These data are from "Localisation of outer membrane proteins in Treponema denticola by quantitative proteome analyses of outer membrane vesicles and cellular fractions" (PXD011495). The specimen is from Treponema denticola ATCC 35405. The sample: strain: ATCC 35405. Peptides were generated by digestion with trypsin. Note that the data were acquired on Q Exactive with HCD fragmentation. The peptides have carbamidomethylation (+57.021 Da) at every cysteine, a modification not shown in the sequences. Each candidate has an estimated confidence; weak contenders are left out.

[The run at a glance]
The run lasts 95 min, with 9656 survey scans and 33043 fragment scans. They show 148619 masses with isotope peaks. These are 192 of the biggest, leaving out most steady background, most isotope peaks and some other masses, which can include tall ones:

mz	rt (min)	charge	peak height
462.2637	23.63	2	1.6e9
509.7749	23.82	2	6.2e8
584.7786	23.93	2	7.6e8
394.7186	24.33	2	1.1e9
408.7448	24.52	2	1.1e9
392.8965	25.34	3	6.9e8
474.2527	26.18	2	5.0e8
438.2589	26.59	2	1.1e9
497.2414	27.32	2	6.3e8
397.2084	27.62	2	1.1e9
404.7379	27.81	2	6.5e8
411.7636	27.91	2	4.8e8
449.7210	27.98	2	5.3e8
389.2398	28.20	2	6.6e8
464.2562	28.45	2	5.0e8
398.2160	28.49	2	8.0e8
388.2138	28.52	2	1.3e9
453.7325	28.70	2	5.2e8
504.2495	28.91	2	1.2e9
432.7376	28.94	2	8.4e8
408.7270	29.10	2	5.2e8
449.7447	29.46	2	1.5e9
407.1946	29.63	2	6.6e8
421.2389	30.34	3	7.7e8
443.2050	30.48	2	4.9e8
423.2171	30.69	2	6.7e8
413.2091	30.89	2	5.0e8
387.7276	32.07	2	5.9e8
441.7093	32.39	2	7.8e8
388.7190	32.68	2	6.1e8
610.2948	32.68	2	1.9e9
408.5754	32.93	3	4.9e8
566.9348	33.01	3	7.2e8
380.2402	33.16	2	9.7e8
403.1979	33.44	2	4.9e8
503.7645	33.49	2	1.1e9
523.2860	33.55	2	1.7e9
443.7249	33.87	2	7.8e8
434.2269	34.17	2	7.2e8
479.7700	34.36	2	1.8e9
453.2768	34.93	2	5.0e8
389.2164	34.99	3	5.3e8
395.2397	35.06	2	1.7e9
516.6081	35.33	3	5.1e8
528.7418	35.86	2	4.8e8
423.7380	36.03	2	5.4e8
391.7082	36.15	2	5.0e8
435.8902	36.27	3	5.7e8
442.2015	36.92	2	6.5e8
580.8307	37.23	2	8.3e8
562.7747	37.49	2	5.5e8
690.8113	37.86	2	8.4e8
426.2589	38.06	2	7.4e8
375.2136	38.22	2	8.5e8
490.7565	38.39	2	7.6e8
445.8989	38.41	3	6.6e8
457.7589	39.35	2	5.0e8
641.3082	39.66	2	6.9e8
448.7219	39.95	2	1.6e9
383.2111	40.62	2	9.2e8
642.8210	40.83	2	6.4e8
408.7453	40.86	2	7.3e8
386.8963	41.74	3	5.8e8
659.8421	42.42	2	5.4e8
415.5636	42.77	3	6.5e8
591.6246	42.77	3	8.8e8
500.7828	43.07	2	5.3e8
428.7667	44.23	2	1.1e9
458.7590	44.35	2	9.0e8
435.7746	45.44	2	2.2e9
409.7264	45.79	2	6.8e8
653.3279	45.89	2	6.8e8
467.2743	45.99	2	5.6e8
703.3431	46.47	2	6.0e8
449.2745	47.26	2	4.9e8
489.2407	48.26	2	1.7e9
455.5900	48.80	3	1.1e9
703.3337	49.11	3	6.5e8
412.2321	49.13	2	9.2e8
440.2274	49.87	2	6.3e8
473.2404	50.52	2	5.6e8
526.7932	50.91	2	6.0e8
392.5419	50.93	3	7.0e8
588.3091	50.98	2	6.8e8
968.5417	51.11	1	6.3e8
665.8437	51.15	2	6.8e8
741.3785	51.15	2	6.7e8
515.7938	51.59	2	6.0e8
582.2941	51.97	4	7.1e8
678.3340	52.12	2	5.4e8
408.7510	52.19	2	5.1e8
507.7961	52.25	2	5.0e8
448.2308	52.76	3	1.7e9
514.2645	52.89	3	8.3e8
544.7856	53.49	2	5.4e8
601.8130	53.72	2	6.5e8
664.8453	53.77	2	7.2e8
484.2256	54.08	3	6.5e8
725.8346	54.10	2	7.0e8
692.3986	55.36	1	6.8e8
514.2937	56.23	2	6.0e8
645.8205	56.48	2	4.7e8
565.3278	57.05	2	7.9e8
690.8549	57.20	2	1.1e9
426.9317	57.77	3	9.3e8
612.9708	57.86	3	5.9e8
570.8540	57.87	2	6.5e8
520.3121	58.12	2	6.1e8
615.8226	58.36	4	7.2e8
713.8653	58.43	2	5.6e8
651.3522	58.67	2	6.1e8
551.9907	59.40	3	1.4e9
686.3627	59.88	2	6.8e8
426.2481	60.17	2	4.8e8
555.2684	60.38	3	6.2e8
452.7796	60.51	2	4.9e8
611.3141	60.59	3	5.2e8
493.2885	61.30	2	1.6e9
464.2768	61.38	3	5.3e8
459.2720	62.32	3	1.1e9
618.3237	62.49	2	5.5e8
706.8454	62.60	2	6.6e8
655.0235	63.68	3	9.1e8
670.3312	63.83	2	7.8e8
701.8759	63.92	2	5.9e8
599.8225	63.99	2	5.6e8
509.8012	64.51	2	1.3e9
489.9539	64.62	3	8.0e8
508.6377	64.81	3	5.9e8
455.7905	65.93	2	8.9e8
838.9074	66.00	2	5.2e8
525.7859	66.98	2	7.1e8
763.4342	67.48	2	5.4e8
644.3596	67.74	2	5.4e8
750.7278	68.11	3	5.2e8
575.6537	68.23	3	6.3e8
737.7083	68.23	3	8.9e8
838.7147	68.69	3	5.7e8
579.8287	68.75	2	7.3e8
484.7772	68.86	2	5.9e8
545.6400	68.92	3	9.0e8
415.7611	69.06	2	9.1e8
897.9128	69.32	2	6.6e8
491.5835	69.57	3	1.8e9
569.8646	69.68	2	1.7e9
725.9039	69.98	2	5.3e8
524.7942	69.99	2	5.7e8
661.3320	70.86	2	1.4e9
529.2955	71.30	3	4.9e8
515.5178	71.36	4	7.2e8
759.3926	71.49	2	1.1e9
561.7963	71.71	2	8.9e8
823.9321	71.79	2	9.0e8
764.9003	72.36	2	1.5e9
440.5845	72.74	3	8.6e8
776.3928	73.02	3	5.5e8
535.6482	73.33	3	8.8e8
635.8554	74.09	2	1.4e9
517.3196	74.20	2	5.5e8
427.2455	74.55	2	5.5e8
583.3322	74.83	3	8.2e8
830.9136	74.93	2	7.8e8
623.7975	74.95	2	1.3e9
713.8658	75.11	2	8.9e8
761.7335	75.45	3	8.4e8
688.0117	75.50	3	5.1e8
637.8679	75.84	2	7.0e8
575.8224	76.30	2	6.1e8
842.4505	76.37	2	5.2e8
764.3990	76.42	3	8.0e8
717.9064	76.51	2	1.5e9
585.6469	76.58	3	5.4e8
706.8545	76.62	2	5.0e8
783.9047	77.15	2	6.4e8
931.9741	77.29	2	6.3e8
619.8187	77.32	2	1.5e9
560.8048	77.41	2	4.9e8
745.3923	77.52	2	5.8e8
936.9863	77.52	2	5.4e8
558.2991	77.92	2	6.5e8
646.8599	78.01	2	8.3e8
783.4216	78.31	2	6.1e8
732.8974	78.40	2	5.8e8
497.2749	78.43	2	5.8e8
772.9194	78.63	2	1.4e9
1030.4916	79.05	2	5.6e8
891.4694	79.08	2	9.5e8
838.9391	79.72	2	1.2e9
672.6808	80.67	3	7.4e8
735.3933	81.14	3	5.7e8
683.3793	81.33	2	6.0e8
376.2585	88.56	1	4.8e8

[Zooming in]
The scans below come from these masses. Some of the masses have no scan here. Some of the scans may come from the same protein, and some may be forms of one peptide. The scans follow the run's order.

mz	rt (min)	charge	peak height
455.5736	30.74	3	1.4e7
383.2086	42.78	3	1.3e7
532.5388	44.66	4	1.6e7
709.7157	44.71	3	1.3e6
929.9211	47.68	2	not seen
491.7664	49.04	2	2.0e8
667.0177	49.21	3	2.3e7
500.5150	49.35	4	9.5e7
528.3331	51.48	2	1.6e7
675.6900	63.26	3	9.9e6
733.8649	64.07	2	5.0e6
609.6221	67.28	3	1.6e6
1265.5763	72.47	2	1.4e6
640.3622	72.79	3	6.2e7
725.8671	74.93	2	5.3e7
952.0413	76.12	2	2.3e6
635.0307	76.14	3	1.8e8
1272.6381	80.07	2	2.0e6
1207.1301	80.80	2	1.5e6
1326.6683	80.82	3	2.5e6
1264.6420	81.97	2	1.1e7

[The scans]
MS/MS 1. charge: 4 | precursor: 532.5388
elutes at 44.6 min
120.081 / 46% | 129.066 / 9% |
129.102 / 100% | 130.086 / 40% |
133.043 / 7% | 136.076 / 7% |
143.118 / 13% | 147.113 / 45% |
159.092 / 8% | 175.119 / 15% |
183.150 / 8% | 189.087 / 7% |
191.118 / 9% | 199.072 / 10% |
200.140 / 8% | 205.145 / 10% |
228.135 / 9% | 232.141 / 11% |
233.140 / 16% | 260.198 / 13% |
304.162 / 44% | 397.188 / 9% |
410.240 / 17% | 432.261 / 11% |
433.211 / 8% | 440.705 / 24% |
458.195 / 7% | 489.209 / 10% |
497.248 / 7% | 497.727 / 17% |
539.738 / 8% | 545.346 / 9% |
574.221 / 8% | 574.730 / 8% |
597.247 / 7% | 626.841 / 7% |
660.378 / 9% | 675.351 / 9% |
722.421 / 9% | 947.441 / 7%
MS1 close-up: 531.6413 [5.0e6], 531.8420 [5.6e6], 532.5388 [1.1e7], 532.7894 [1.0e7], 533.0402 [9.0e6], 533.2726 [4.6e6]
Proposed peptides:
  KVFGIDTNSSSRPNHNIIK - 0.90
Protein: Iron compound ABC transporter, periplasmic iron compound-binding protein, putative (TDE_2234, Q73KI4)
Fragment matches: 129.102 = y(1)-H2O, 120.081 = imm. F, 147.113 = y(1), 130.086 = y(1)-NH3, 260.198 = y(2), 432.261 = b(4), 545.346 = b(5), 675.351 = y(12)-NH3^2, 660.378 = b(6), 433.211 = int(FGID), 626.841 = y(11)^2

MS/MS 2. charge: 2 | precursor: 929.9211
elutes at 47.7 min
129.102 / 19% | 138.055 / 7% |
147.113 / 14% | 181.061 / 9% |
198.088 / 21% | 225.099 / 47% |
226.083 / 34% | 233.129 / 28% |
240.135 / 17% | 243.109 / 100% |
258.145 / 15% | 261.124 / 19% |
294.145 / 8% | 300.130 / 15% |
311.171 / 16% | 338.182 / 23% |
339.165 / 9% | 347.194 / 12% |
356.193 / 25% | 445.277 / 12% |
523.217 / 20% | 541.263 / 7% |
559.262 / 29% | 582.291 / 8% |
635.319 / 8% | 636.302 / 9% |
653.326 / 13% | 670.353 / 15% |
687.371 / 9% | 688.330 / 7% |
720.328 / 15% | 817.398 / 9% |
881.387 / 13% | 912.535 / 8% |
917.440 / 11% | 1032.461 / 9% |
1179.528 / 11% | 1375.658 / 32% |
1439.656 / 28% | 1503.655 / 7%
Proposed peptides:
  QNIPYFDM[Oxidation]M[Oxidation]KPDAEK - 0.90
Protein: Iron compound ABC transporter, periplasmic iron compound-binding protein, putative (TDE_2234, Q73KI4)
Fragment matches: 243.109 = b(2), 225.099 = b(2)-H2O, 226.083 = b(2)-NH3, 233.129 = int(PY-CO), 1439.656 = y(12)-CH4SO, 356.193 = b(3), 338.182 = b(3)-H2O, 523.217 = int(PYFD), 261.124 = int(PY), 129.102 = y(1)-H2O, 258.145 = y(2)-H2O, 147.113 = y(1), 347.194 = y(3), 917.440 = y(8)-CH4SO, 339.165 = b(3)-NH3, 687.371 = y(6), 1032.461 = y(9)-CH4SO, 1503.655 = y(12), 541.263 = y(5)-H2O

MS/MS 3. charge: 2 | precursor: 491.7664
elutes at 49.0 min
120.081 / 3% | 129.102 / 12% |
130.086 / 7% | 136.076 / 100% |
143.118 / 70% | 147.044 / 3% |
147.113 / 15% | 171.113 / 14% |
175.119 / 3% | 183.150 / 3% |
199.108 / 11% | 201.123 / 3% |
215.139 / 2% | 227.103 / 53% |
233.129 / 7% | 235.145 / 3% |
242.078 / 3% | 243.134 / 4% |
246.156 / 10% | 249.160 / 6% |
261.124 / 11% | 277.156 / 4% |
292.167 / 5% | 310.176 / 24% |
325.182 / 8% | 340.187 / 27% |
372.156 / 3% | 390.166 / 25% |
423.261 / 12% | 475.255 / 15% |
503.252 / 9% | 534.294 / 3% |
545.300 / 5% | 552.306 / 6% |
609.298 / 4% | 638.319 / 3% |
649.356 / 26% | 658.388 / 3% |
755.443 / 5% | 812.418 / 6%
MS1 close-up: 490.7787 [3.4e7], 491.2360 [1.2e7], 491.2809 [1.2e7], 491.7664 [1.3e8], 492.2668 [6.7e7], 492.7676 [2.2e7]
Proposed peptides:
  AVYPEIYK - 0.99
Protein: Iron compound ABC transporter, periplasmic iron compound-binding protein, putative (TDE_2234, Q73KI4)
Fragment matches: 136.076 = imm. Y, 143.118 = a(2), 227.103 = int(PE), 340.187 = int(PEI), 649.356 = y(5), 390.166 = int(YPE), 310.176 = y(2), 147.113 = y(1), 171.113 = b(2), 423.261 = y(3), 129.102 = y(1)-H2O, 261.124 = int(YP), 199.108 = int(PE-CO), 503.252 = int(YPEI), 325.182 = y(5)^2, 233.129 = int(YP-CO), 130.086 = y(1)-NH3, 249.160 = int(IY-CO), 552.306 = y(4), 812.418 = y(6), 292.167 = y(2)-H2O, 243.134 = int(EI), 277.156 = int(IY), 372.156 = int(YPE-H2O), 534.294 = y(4)-H2O, 215.139 = int(EI-CO)

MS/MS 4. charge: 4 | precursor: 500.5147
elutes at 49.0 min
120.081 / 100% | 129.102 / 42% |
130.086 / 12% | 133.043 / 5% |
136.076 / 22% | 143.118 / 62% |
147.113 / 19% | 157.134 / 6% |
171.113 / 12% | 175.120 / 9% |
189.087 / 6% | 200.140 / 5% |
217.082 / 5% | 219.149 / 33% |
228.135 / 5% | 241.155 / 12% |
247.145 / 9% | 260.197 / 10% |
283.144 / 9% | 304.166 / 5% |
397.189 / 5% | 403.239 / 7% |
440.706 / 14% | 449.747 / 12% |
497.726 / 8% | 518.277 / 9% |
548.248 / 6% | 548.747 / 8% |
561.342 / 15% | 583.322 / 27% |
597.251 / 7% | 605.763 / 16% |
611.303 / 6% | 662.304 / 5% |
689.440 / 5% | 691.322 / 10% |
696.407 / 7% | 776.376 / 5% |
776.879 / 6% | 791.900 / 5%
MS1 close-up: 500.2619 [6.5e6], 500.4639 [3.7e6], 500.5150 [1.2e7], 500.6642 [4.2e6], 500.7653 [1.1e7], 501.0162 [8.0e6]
Relative to scan 1, this peptide measures about 128.10 Da lighter. Shared peaks include that scan's y(1) and y(2). Moved by the same mass: scan 1's b(4) to 304.166 (b(3) here).
Proposed peptides:
  VFGIDTNSSSRPNHNIIK - 0.90
Protein: Iron compound ABC transporter, periplasmic iron compound-binding protein, putative (TDE_2234, Q73KI4)
Fragment matches: 120.081 = imm. F, 129.102 = y(1)-H2O, 219.149 = a(2), 583.322 = y(10)^2, 147.113 = y(1), 130.086 = y(1)-NH3, 260.197 = y(2), 247.145 = b(2), 791.900 = y(14)^2, 304.166 = b(3)

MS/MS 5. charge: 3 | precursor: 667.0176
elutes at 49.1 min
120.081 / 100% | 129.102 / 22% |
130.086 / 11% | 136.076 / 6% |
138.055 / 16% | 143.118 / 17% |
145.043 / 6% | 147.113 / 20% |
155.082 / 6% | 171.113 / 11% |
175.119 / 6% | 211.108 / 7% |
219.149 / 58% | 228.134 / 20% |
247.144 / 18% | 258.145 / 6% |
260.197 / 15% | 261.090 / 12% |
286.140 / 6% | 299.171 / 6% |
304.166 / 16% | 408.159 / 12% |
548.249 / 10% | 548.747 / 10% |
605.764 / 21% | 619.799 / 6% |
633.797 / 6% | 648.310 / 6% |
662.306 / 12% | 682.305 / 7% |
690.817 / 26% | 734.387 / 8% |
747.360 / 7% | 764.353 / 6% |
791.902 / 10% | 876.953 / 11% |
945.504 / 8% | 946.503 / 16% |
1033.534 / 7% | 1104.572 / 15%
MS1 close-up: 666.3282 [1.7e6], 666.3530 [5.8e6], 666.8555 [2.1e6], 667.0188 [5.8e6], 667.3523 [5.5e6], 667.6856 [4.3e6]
Same neutral mass as scan 4, at another charge and at about the same time. Recurring here: scan 4's b(2), b(3), y(1), y(2) and y(14)^2.
Proposed peptides:
  VFGIDTNSSSRPNHNIIK - 0.90
Protein: Iron compound ABC transporter, periplasmic iron compound-binding protein, putative (TDE_2234, Q73KI4)
Fragment matches: 120.081 = imm. F, 219.149 = a(2), 129.102 = y(1)-H2O, 147.113 = y(1), 228.134 = int(NI), 247.144 = b(2), 143.118 = int(GI-CO), 304.166 = b(3), 260.197 = y(2), 130.086 = y(1)-NH3, 876.953 = y(16)^2, 171.113 = int(GI), 791.902 = y(14)^2, 734.387 = y(13)^2, 286.140 = int(GID)

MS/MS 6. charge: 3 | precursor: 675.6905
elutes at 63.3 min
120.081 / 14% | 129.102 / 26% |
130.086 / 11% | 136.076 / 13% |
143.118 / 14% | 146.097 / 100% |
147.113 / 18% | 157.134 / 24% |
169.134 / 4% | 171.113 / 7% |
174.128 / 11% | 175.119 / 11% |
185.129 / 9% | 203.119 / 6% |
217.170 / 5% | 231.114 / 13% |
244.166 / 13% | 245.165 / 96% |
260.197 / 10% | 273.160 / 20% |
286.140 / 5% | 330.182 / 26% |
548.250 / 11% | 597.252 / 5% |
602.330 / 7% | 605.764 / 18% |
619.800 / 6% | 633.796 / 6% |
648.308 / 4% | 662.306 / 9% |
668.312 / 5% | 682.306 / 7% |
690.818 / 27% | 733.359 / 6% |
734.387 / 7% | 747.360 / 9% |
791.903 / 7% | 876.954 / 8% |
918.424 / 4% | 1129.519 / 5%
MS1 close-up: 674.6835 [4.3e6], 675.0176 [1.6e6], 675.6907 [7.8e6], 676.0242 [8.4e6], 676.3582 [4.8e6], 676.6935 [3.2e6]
Proposed peptides:
  [Delta:H(2)C(2)]-VFGIDTNSSSRPNHNIIK - 0.35
Protein: Iron compound ABC transporter, periplasmic iron compound-binding protein, putative (TDE_2234, Q73KI4), if the peptide is right
Fragment matches: 245.165 = a(2), 330.182 = b(3), 129.102 = y(1)-H2O, 273.160 = b(2), 147.113 = y(1), 120.081 = imm. F, 244.166 = y(4)^2, 130.086 = y(1)-NH3, 260.197 = y(2), 876.954 = y(16)^2, 791.903 = y(14)^2, 734.387 = y(13)^2, 286.140 = int(GID)

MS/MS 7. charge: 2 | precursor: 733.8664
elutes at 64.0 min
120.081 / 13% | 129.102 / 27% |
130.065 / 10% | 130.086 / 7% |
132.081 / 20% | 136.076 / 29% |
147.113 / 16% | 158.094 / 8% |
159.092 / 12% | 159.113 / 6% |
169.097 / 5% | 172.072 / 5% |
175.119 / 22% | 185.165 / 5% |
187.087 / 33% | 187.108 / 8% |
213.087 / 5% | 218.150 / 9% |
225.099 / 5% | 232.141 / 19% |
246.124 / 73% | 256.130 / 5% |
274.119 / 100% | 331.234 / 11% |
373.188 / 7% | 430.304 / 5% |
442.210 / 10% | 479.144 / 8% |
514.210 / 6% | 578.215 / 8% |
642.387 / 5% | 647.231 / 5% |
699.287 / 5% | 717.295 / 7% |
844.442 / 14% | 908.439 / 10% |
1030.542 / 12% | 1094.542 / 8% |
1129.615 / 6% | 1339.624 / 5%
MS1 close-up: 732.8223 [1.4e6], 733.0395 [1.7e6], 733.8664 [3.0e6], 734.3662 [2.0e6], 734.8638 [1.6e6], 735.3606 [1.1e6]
Proposed peptides:
  SWVSVSDEM[Oxidation]VLAK - 0.99
Protein: Iron compound ABC transporter, periplasmic iron compound-binding protein, putative (TDE_2234, Q73KI4)
Fragment matches: 274.119 = b(2), 246.124 = a(2), 129.102 = y(1)-H2O, 147.113 = y(1), 844.442 = y(8)-CH4SO, 1030.542 = y(10)-CH4SO, 159.092 = imm. W, 331.234 = y(3), 908.439 = y(8), 442.210 = b(4)-H2O, 218.150 = y(2), 1094.542 = y(10), 187.108 = int(VS), 479.144 = int(SDEM[Oxidation]), 130.086 = y(1)-NH3, 373.188 = b(3), 1129.615 = y(11)-CH4SO, 159.113 = int(VS-CO), 642.387 = y(6)-CH4SO, 430.304 = y(4), 169.097 = int(VS-H2O)

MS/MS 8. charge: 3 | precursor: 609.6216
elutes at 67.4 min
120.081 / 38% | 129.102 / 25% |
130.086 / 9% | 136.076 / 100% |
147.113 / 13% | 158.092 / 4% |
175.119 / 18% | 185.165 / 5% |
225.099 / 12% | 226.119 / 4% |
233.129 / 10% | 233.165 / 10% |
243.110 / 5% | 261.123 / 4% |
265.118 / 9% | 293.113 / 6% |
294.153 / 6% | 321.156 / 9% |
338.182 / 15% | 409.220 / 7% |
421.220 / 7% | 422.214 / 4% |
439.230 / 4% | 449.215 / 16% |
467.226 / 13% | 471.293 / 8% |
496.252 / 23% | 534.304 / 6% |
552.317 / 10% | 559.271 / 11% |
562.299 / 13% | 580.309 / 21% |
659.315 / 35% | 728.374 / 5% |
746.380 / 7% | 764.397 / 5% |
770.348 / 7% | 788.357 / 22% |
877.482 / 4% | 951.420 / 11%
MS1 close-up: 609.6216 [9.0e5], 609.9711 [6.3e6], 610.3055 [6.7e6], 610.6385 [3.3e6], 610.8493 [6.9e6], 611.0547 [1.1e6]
Proposed peptides:
  QNIPYFDMMKPDAEK - 0.60
Protein: Iron compound ABC transporter, periplasmic iron compound-binding protein, putative (TDE_2234, Q73KI4), if the peptide is right
Fragment matches: 136.076 = imm. Y, 120.081 = imm. F, 129.102 = y(1)-H2O, 338.182 = b(3)-H2O, 147.113 = y(1), 225.099 = b(2)-H2O, 559.271 = y(5), 130.086 = y(1)-NH3, 243.110 = b(2)
Likely interfering peptide: ELSHLPSLYEYSAYR/3 at m/z 609.97, with 175.119 = y(1), 409.220 = y(3), 467.226 = b(4), 496.252 = y(4), 580.309 = b(5), 659.315 = y(5), 764.397 = b(7), 788.357 = y(6), 877.482 = b(8), 951.420 = y(7)

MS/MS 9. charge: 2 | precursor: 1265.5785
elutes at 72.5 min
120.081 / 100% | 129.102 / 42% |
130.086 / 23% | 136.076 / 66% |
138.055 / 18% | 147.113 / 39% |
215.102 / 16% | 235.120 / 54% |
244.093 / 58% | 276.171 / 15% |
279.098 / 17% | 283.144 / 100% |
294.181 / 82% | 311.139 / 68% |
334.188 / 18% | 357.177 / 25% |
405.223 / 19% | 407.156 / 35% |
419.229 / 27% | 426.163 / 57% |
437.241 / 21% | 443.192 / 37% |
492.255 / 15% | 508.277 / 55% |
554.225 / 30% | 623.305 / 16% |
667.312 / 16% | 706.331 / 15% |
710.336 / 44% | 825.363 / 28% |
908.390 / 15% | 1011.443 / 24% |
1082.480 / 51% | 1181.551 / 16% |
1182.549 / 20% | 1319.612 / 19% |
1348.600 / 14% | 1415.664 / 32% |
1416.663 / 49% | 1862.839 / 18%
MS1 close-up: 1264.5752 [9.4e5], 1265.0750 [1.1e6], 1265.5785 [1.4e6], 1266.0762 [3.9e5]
Proposed peptides: none found

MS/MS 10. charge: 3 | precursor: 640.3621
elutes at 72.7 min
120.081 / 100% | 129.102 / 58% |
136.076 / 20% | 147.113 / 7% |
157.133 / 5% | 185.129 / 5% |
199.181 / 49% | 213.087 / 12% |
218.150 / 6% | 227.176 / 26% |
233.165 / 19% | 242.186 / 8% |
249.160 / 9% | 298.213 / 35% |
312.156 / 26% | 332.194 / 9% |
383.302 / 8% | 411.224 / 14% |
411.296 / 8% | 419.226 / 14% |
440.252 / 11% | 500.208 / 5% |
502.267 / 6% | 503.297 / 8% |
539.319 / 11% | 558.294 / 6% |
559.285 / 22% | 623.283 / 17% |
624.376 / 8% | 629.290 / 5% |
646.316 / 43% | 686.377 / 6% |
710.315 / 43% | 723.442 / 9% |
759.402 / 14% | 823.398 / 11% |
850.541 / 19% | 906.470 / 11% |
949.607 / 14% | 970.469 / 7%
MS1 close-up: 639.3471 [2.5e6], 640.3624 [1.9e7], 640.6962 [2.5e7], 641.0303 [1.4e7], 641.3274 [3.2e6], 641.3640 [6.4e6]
Proposed peptides:
  LIALKPDVVFISGM[Oxidation]SNAK - 0.99
Protein: Iron compound ABC transporter, periplasmic iron compound-binding protein, putative (TDE_2234, Q73KI4)
Fragment matches: 120.081 = imm. F, 129.102 = y(1)-H2O, 199.181 = a(2), 646.316 = y(7)-CH4SO, 710.315 = y(7), 298.213 = b(3), 312.156 = int(PDV), 227.176 = b(2), 559.285 = y(6)-CH4SO, 850.541 = b(8), 623.283 = y(6), 411.224 = int(PDVV), 419.226 = y(4), 949.607 = b(9), 759.402 = y(8)-CH4SO, 213.087 = int(PD), 906.470 = y(9)-CH4SO, 823.398 = y(8), 440.252 = int(KPDV), 332.194 = y(3), 383.302 = a(4), 242.186 = int(LK), 411.296 = b(4), 970.469 = y(9), 147.113 = y(1), 218.150 = y(2), 558.294 = int(PDVVF), 157.133 = int(IA-CO), 185.129 = int(IA)

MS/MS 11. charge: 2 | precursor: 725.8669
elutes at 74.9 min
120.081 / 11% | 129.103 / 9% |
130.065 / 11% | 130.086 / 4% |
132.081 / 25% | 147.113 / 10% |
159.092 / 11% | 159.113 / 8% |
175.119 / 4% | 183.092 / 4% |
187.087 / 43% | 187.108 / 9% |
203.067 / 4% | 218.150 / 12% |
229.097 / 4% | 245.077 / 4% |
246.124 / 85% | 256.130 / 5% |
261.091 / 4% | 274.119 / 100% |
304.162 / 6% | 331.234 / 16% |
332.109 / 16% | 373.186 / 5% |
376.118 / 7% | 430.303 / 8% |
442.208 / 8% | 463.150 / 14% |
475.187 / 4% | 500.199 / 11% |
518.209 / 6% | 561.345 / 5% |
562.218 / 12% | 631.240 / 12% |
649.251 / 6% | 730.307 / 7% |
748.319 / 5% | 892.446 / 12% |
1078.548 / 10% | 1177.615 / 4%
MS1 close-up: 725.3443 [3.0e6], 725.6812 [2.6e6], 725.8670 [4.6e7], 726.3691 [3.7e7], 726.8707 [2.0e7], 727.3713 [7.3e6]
Compared with scan 7, this peptide measures about 16.00 Da lighter. The peaks in common include scan 7's b(2), b(3), y(1), y(2), y(3) and y(4). Moved by the same mass: scan 7's y(8) to 892.446, y(10) to 1078.548.
Proposed peptides:
  SWVSVSDEMVLAK - 0.99
Protein: Iron compound ABC transporter, periplasmic iron compound-binding protein, putative (TDE_2234, Q73KI4)
Fragment matches: 274.119 = b(2), 246.124 = a(2), 331.234 = y(3), 332.109 = int(SDE), 463.150 = int(SDEM), 218.150 = y(2), 892.446 = y(8), 159.092 = imm. W, 1078.548 = y(10), 147.113 = y(1), 129.103 = y(1)-H2O, 187.108 = int(VS), 430.303 = y(4), 442.208 = b(4)-H2O, 159.113 = int(VS-CO), 376.118 = int(DEM), 561.345 = y(5), 373.186 = b(3), 245.077 = int(DE), 130.086 = y(1)-NH3, 261.091 = int(EM), 203.067 = int(SD), 1177.615 = y(11), 475.187 = int(DEMV)

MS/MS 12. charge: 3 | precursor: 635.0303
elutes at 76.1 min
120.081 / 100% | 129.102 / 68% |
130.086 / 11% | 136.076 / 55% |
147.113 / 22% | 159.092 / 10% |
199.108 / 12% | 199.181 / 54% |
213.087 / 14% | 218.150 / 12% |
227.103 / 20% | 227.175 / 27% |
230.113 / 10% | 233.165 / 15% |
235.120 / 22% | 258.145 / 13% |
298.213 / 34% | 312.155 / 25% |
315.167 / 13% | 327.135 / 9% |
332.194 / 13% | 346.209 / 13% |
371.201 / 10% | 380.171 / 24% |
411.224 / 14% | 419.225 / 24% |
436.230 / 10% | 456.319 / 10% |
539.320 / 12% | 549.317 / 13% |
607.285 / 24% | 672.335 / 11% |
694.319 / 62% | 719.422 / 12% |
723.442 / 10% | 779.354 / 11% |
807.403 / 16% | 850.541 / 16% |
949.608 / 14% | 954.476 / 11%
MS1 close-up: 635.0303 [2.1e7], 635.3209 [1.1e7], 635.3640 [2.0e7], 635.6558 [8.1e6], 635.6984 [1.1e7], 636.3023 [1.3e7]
Against scan 10, the neutral mass is about 16.00 Da lighter. The peaks in common include that scan's b(2), b(3), b(8), b(9), y(1), y(2), y(3) and y(4). Shifted by that mass: scan 10's y(6) to 607.285, y(7) to 694.319, y(8) to 807.403, y(9) to 954.476.
Proposed peptides:
  LIALKPDVVFISGMSNAK - 0.99
Protein: Iron compound ABC transporter, periplasmic iron compound-binding protein, putative (TDE_2234, Q73KI4)
Fragment matches: 120.081 = imm. F, 129.102 = y(1)-H2O, 694.319 = y(7), 199.181 = a(2), 298.213 = b(3), 227.175 = b(2), 312.155 = int(PDV), 419.225 = y(4), 607.285 = y(6), 147.113 = y(1), 807.403 = y(8), 850.541 = b(8), 411.224 = int(PDVV), 949.608 = b(9), 213.087 = int(PD), 332.194 = y(3), 315.167 = y(3)-NH3, 258.145 = int(ISG), 218.150 = y(2), 954.476 = y(9), 130.086 = y(1)-NH3

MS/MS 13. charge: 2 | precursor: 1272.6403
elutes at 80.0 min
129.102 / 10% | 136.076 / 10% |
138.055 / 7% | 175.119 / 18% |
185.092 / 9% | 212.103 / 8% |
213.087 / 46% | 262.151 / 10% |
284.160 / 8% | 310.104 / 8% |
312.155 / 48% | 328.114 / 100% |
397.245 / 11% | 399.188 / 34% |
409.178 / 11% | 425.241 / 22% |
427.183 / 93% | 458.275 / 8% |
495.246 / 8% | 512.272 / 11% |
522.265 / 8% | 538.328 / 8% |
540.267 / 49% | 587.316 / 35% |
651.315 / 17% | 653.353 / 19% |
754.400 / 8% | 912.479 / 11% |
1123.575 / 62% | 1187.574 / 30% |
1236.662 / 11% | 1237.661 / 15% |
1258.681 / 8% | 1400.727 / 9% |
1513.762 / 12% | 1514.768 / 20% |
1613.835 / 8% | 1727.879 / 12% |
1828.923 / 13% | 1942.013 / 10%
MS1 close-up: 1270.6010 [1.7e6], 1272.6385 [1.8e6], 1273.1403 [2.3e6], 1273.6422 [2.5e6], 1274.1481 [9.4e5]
Proposed peptides:
  DPDVILTNVNYIPNPIDEIM[Oxidation]SR - 0.99
Protein: Iron compound ABC transporter, periplasmic iron compound-binding protein, putative (TDE_2234, Q73KI4)
Fragment matches: 328.114 = b(3), 427.183 = b(4), 1123.575 = y(10)-CH4SO, 540.267 = b(5), 312.155 = int(PDV), 213.087 = b(2), 587.316 = y(5)-CH4SO, 399.188 = a(4), 1187.574 = y(10), 425.241 = int(PDVI), 1514.768 = y(13)-CH4SO+i, 653.353 = b(6), 175.119 = y(1), 651.315 = y(5), 1237.661 = y(11)-CH4SO+i, 1513.762 = y(13)-CH4SO, 512.272 = a(5), 912.479 = y(8)-CH4SO, 1236.662 = y(11)-CH4SO, 262.151 = y(2), 136.076 = imm. Y, 185.092 = a(2), 458.275 = y(4)-CH4SO, 310.104 = b(3)-H2O, 754.400 = b(7), 212.103 = int(PN)

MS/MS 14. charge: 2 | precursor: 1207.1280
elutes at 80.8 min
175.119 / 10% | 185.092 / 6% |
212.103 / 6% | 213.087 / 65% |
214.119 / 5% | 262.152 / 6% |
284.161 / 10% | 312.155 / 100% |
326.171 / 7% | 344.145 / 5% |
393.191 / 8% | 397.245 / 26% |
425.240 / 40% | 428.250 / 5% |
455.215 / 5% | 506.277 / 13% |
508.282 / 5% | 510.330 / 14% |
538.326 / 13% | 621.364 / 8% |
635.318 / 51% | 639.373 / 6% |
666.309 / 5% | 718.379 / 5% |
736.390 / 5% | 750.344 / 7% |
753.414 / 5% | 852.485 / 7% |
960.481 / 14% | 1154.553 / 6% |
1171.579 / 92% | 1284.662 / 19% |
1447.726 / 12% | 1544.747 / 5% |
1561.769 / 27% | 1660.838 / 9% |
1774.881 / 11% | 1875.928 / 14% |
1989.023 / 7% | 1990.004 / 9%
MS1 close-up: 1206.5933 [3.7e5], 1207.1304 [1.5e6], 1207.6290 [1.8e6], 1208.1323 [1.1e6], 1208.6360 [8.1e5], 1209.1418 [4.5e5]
Proposed peptides:
  PDVILTNVNYIPNPIDEIMSR - 0.99
Protein: Iron compound ABC transporter, periplasmic iron compound-binding protein, putative (TDE_2234, Q73KI4)
Fragment matches: 312.155 = b(3), 1171.579 = y(10), 213.087 = b(2), 635.318 = y(5), 425.240 = b(4), 1561.769 = y(13), 397.245 = a(4), 1284.662 = y(11), 1875.928 = y(16), 960.481 = y(8), 510.330 = a(5), 538.326 = b(5), 506.277 = y(4), 1447.726 = y(12), 1774.881 = y(15), 175.119 = y(1), 284.161 = a(3), 1660.838 = y(14), 621.364 = b(6)-H2O, 393.191 = y(3), 326.171 = int(PID), 750.344 = y(6), 852.485 = b(8), 1989.023 = y(17), 262.152 = y(2), 212.103 = int(PN), 185.092 = a(2), 639.373 = b(6), 1154.553 = y(10)-NH3, 428.250 = int(LTNV), 455.215 = int(PIDE), 1544.747 = y(13)-NH3, 736.390 = b(7)-NH3, 666.309 = int(PNPIDE), 753.414 = b(7), 214.119 = int(NV)

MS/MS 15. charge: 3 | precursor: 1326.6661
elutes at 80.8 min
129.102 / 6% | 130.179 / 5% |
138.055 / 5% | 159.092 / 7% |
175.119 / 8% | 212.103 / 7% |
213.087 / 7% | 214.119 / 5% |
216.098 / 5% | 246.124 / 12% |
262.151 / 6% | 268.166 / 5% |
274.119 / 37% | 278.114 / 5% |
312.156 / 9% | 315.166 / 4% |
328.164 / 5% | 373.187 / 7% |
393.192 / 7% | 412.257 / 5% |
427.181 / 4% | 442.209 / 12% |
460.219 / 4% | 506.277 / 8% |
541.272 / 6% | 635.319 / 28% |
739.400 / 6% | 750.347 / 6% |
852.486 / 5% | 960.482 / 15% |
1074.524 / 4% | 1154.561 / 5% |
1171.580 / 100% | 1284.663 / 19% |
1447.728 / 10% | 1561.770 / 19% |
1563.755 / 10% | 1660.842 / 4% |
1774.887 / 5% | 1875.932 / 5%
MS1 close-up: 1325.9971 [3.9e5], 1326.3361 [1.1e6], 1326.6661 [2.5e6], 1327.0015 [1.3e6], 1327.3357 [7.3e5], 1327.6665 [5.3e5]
Proposed peptides:
  SWVSVSDEM[Oxidation]VLAKDPDVILTNVNYIPNPIDEIMSR isolated at M+2 - 0.98
Protein: Iron compound ABC transporter, periplasmic iron compound-binding protein, putative (TDE_2234, Q73KI4)
Fragment matches: 1171.580 = y(10), 274.119 = b(2), 635.319 = y(5), 1284.663 = y(11), 1561.770 = y(13), 960.482 = y(8), 246.124 = a(2), 442.209 = b(4)-H2O, 1447.728 = y(12), 312.156 = int(PDV), 175.119 = y(1), 506.277 = y(4), 373.187 = b(3), 213.087 = int(DP), 212.103 = int(PN), 393.192 = y(3), 159.092 = imm. W, 750.347 = y(6), 262.151 = y(2), 1875.932 = y(16), 216.098 = int(TN), 328.164 = int(NVN), 1154.561 = y(10)-NH3, 214.119 = int(NV), 1774.887 = y(15), 278.114 = int(NY), 1660.842 = y(14), 315.166 = int(AKD), 1074.524 = y(9), 427.181 = int(DPDV), 460.219 = b(4)

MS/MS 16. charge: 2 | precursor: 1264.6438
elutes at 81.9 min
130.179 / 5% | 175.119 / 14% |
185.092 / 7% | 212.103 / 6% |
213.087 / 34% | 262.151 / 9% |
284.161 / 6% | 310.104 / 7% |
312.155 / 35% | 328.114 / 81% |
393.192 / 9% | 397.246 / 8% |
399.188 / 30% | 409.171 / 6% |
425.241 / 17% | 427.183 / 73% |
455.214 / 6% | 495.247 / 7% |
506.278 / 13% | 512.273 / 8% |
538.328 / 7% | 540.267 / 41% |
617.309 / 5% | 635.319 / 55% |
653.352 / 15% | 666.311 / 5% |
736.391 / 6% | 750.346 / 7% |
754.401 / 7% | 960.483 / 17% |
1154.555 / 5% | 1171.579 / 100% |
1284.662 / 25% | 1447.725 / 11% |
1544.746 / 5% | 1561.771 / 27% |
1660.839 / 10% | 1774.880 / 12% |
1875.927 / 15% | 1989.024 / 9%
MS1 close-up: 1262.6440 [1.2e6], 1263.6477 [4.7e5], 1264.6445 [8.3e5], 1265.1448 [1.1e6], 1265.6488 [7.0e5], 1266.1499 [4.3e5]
Compared with scan 13, the neutral mass is about 15.99 Da lighter. Shared peaks include that scan's b(2), b(3), b(4), b(5), b(6), b(7), y(1) and y(2). Moved by the same mass: scan 13's y(5) to 635.319, y(10) to 1171.579.
Proposed peptides:
  DPDVILTNVNYIPNPIDEIMSR - 0.99
Protein: Iron compound ABC transporter, periplasmic iron compound-binding protein, putative (TDE_2234, Q73KI4)
Fragment matches: 1171.579 = y(10), 328.114 = b(3), 427.183 = b(4), 635.319 = y(5), 540.267 = b(5), 312.155 = int(PDV), 213.087 = b(2), 399.188 = a(4), 1561.771 = y(13), 1284.662 = y(11), 425.241 = int(PDVI), 960.483 = y(8), 653.352 = b(6), 1875.927 = y(16), 175.119 = y(1), 506.278 = y(4), 1774.880 = y(15), 1447.725 = y(12), 1660.839 = y(14), 1989.024 = y(17), 393.192 = y(3), 262.151 = y(2), 512.273 = a(5), 750.346 = y(6), 754.401 = b(7), 310.104 = b(3)-H2O, 538.328 = int(PDVIL), 185.092 = a(2), 736.391 = b(7)-H2O, 212.103 = int(PN), 409.171 = b(4)-H2O, 455.214 = int(PIDE), 1154.555 = y(10)-NH3, 1544.746 = y(13)-NH3, 617.309 = y(5)-H2O, 666.311 = int(PNPIDE)

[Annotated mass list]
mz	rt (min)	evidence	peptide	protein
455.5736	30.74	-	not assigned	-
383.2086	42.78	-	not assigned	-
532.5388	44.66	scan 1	KVFGIDTNSSSRPNHNIIK	Iron compound ABC transporter, periplasmic iron compound-binding protein, putative (Q73KI4)
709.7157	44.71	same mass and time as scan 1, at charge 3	KVFGIDTNSSSRPNHNIIK	Iron compound ABC transporter, periplasmic iron compound-binding protein, putative (Q73KI4)
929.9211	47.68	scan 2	QNIPYFDM[Oxidation]M[Oxidation]KPDAEK	Iron compound ABC transporter, periplasmic iron compound-binding protein, putative (Q73KI4)
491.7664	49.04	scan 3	AVYPEIYK	Iron compound ABC transporter, periplasmic iron compound-binding protein, putative (Q73KI4)
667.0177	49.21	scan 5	VFGIDTNSSSRPNHNIIK	Iron compound ABC transporter, periplasmic iron compound-binding protein, putative (Q73KI4)
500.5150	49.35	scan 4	VFGIDTNSSSRPNHNIIK	Iron compound ABC transporter, periplasmic iron compound-binding protein, putative (Q73KI4)
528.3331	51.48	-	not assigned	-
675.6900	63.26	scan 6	[Delta:H(2)C(2)]-VFGIDTNSSSRPNHNIIK (only a guess)	Iron compound ABC transporter, periplasmic iron compound-binding protein, putative (Q73KI4), if the peptide is right
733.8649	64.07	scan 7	SWVSVSDEM[Oxidation]VLAK	Iron compound ABC transporter, periplasmic iron compound-binding protein, putative (Q73KI4)
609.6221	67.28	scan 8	QNIPYFDMMKPDAEK (uncertain)	Iron compound ABC transporter, periplasmic iron compound-binding protein, putative (Q73KI4), if the peptide is right
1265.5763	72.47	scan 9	not assigned	-
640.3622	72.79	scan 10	LIALKPDVVFISGM[Oxidation]SNAK	Iron compound ABC transporter, periplasmic iron compound-binding protein, putative (Q73KI4)
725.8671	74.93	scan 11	SWVSVSDEMVLAK	Iron compound ABC transporter, periplasmic iron compound-binding protein, putative (Q73KI4)
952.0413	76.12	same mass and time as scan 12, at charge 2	LIALKPDVVFISGMSNAK	Iron compound ABC transporter, periplasmic iron compound-binding protein, putative (Q73KI4)
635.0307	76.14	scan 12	LIALKPDVVFISGMSNAK	Iron compound ABC transporter, periplasmic iron compound-binding protein, putative (Q73KI4)
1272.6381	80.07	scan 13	DPDVILTNVNYIPNPIDEIM[Oxidation]SR	Iron compound ABC transporter, periplasmic iron compound-binding protein, putative (Q73KI4)
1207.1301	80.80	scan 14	PDVILTNVNYIPNPIDEIMSR	Iron compound ABC transporter, periplasmic iron compound-binding protein, putative (Q73KI4)
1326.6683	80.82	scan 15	SWVSVSDEM[Oxidation]VLAKDPDVILTNVNYIPNPIDEIMSR isolated at M+2	Iron compound ABC transporter, periplasmic iron compound-binding protein, putative (Q73KI4)
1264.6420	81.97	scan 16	DPDVILTNVNYIPNPIDEIMSR	Iron compound ABC transporter, periplasmic iron compound-binding protein, putative (Q73KI4)

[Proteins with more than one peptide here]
- Scans 1, 2, 3, 4, 5, 7, 10, 11, 12, 13, 14, 15 and 16: 9 peptides of Iron compound ABC transporter, periplasmic iron compound-binding protein, putative (TDE_2234, Q73KI4). These scans cover residues 89-121, 231-265, 278-296 and 304-311 of its 311 residues. Scans 6 and 8 may belong here too.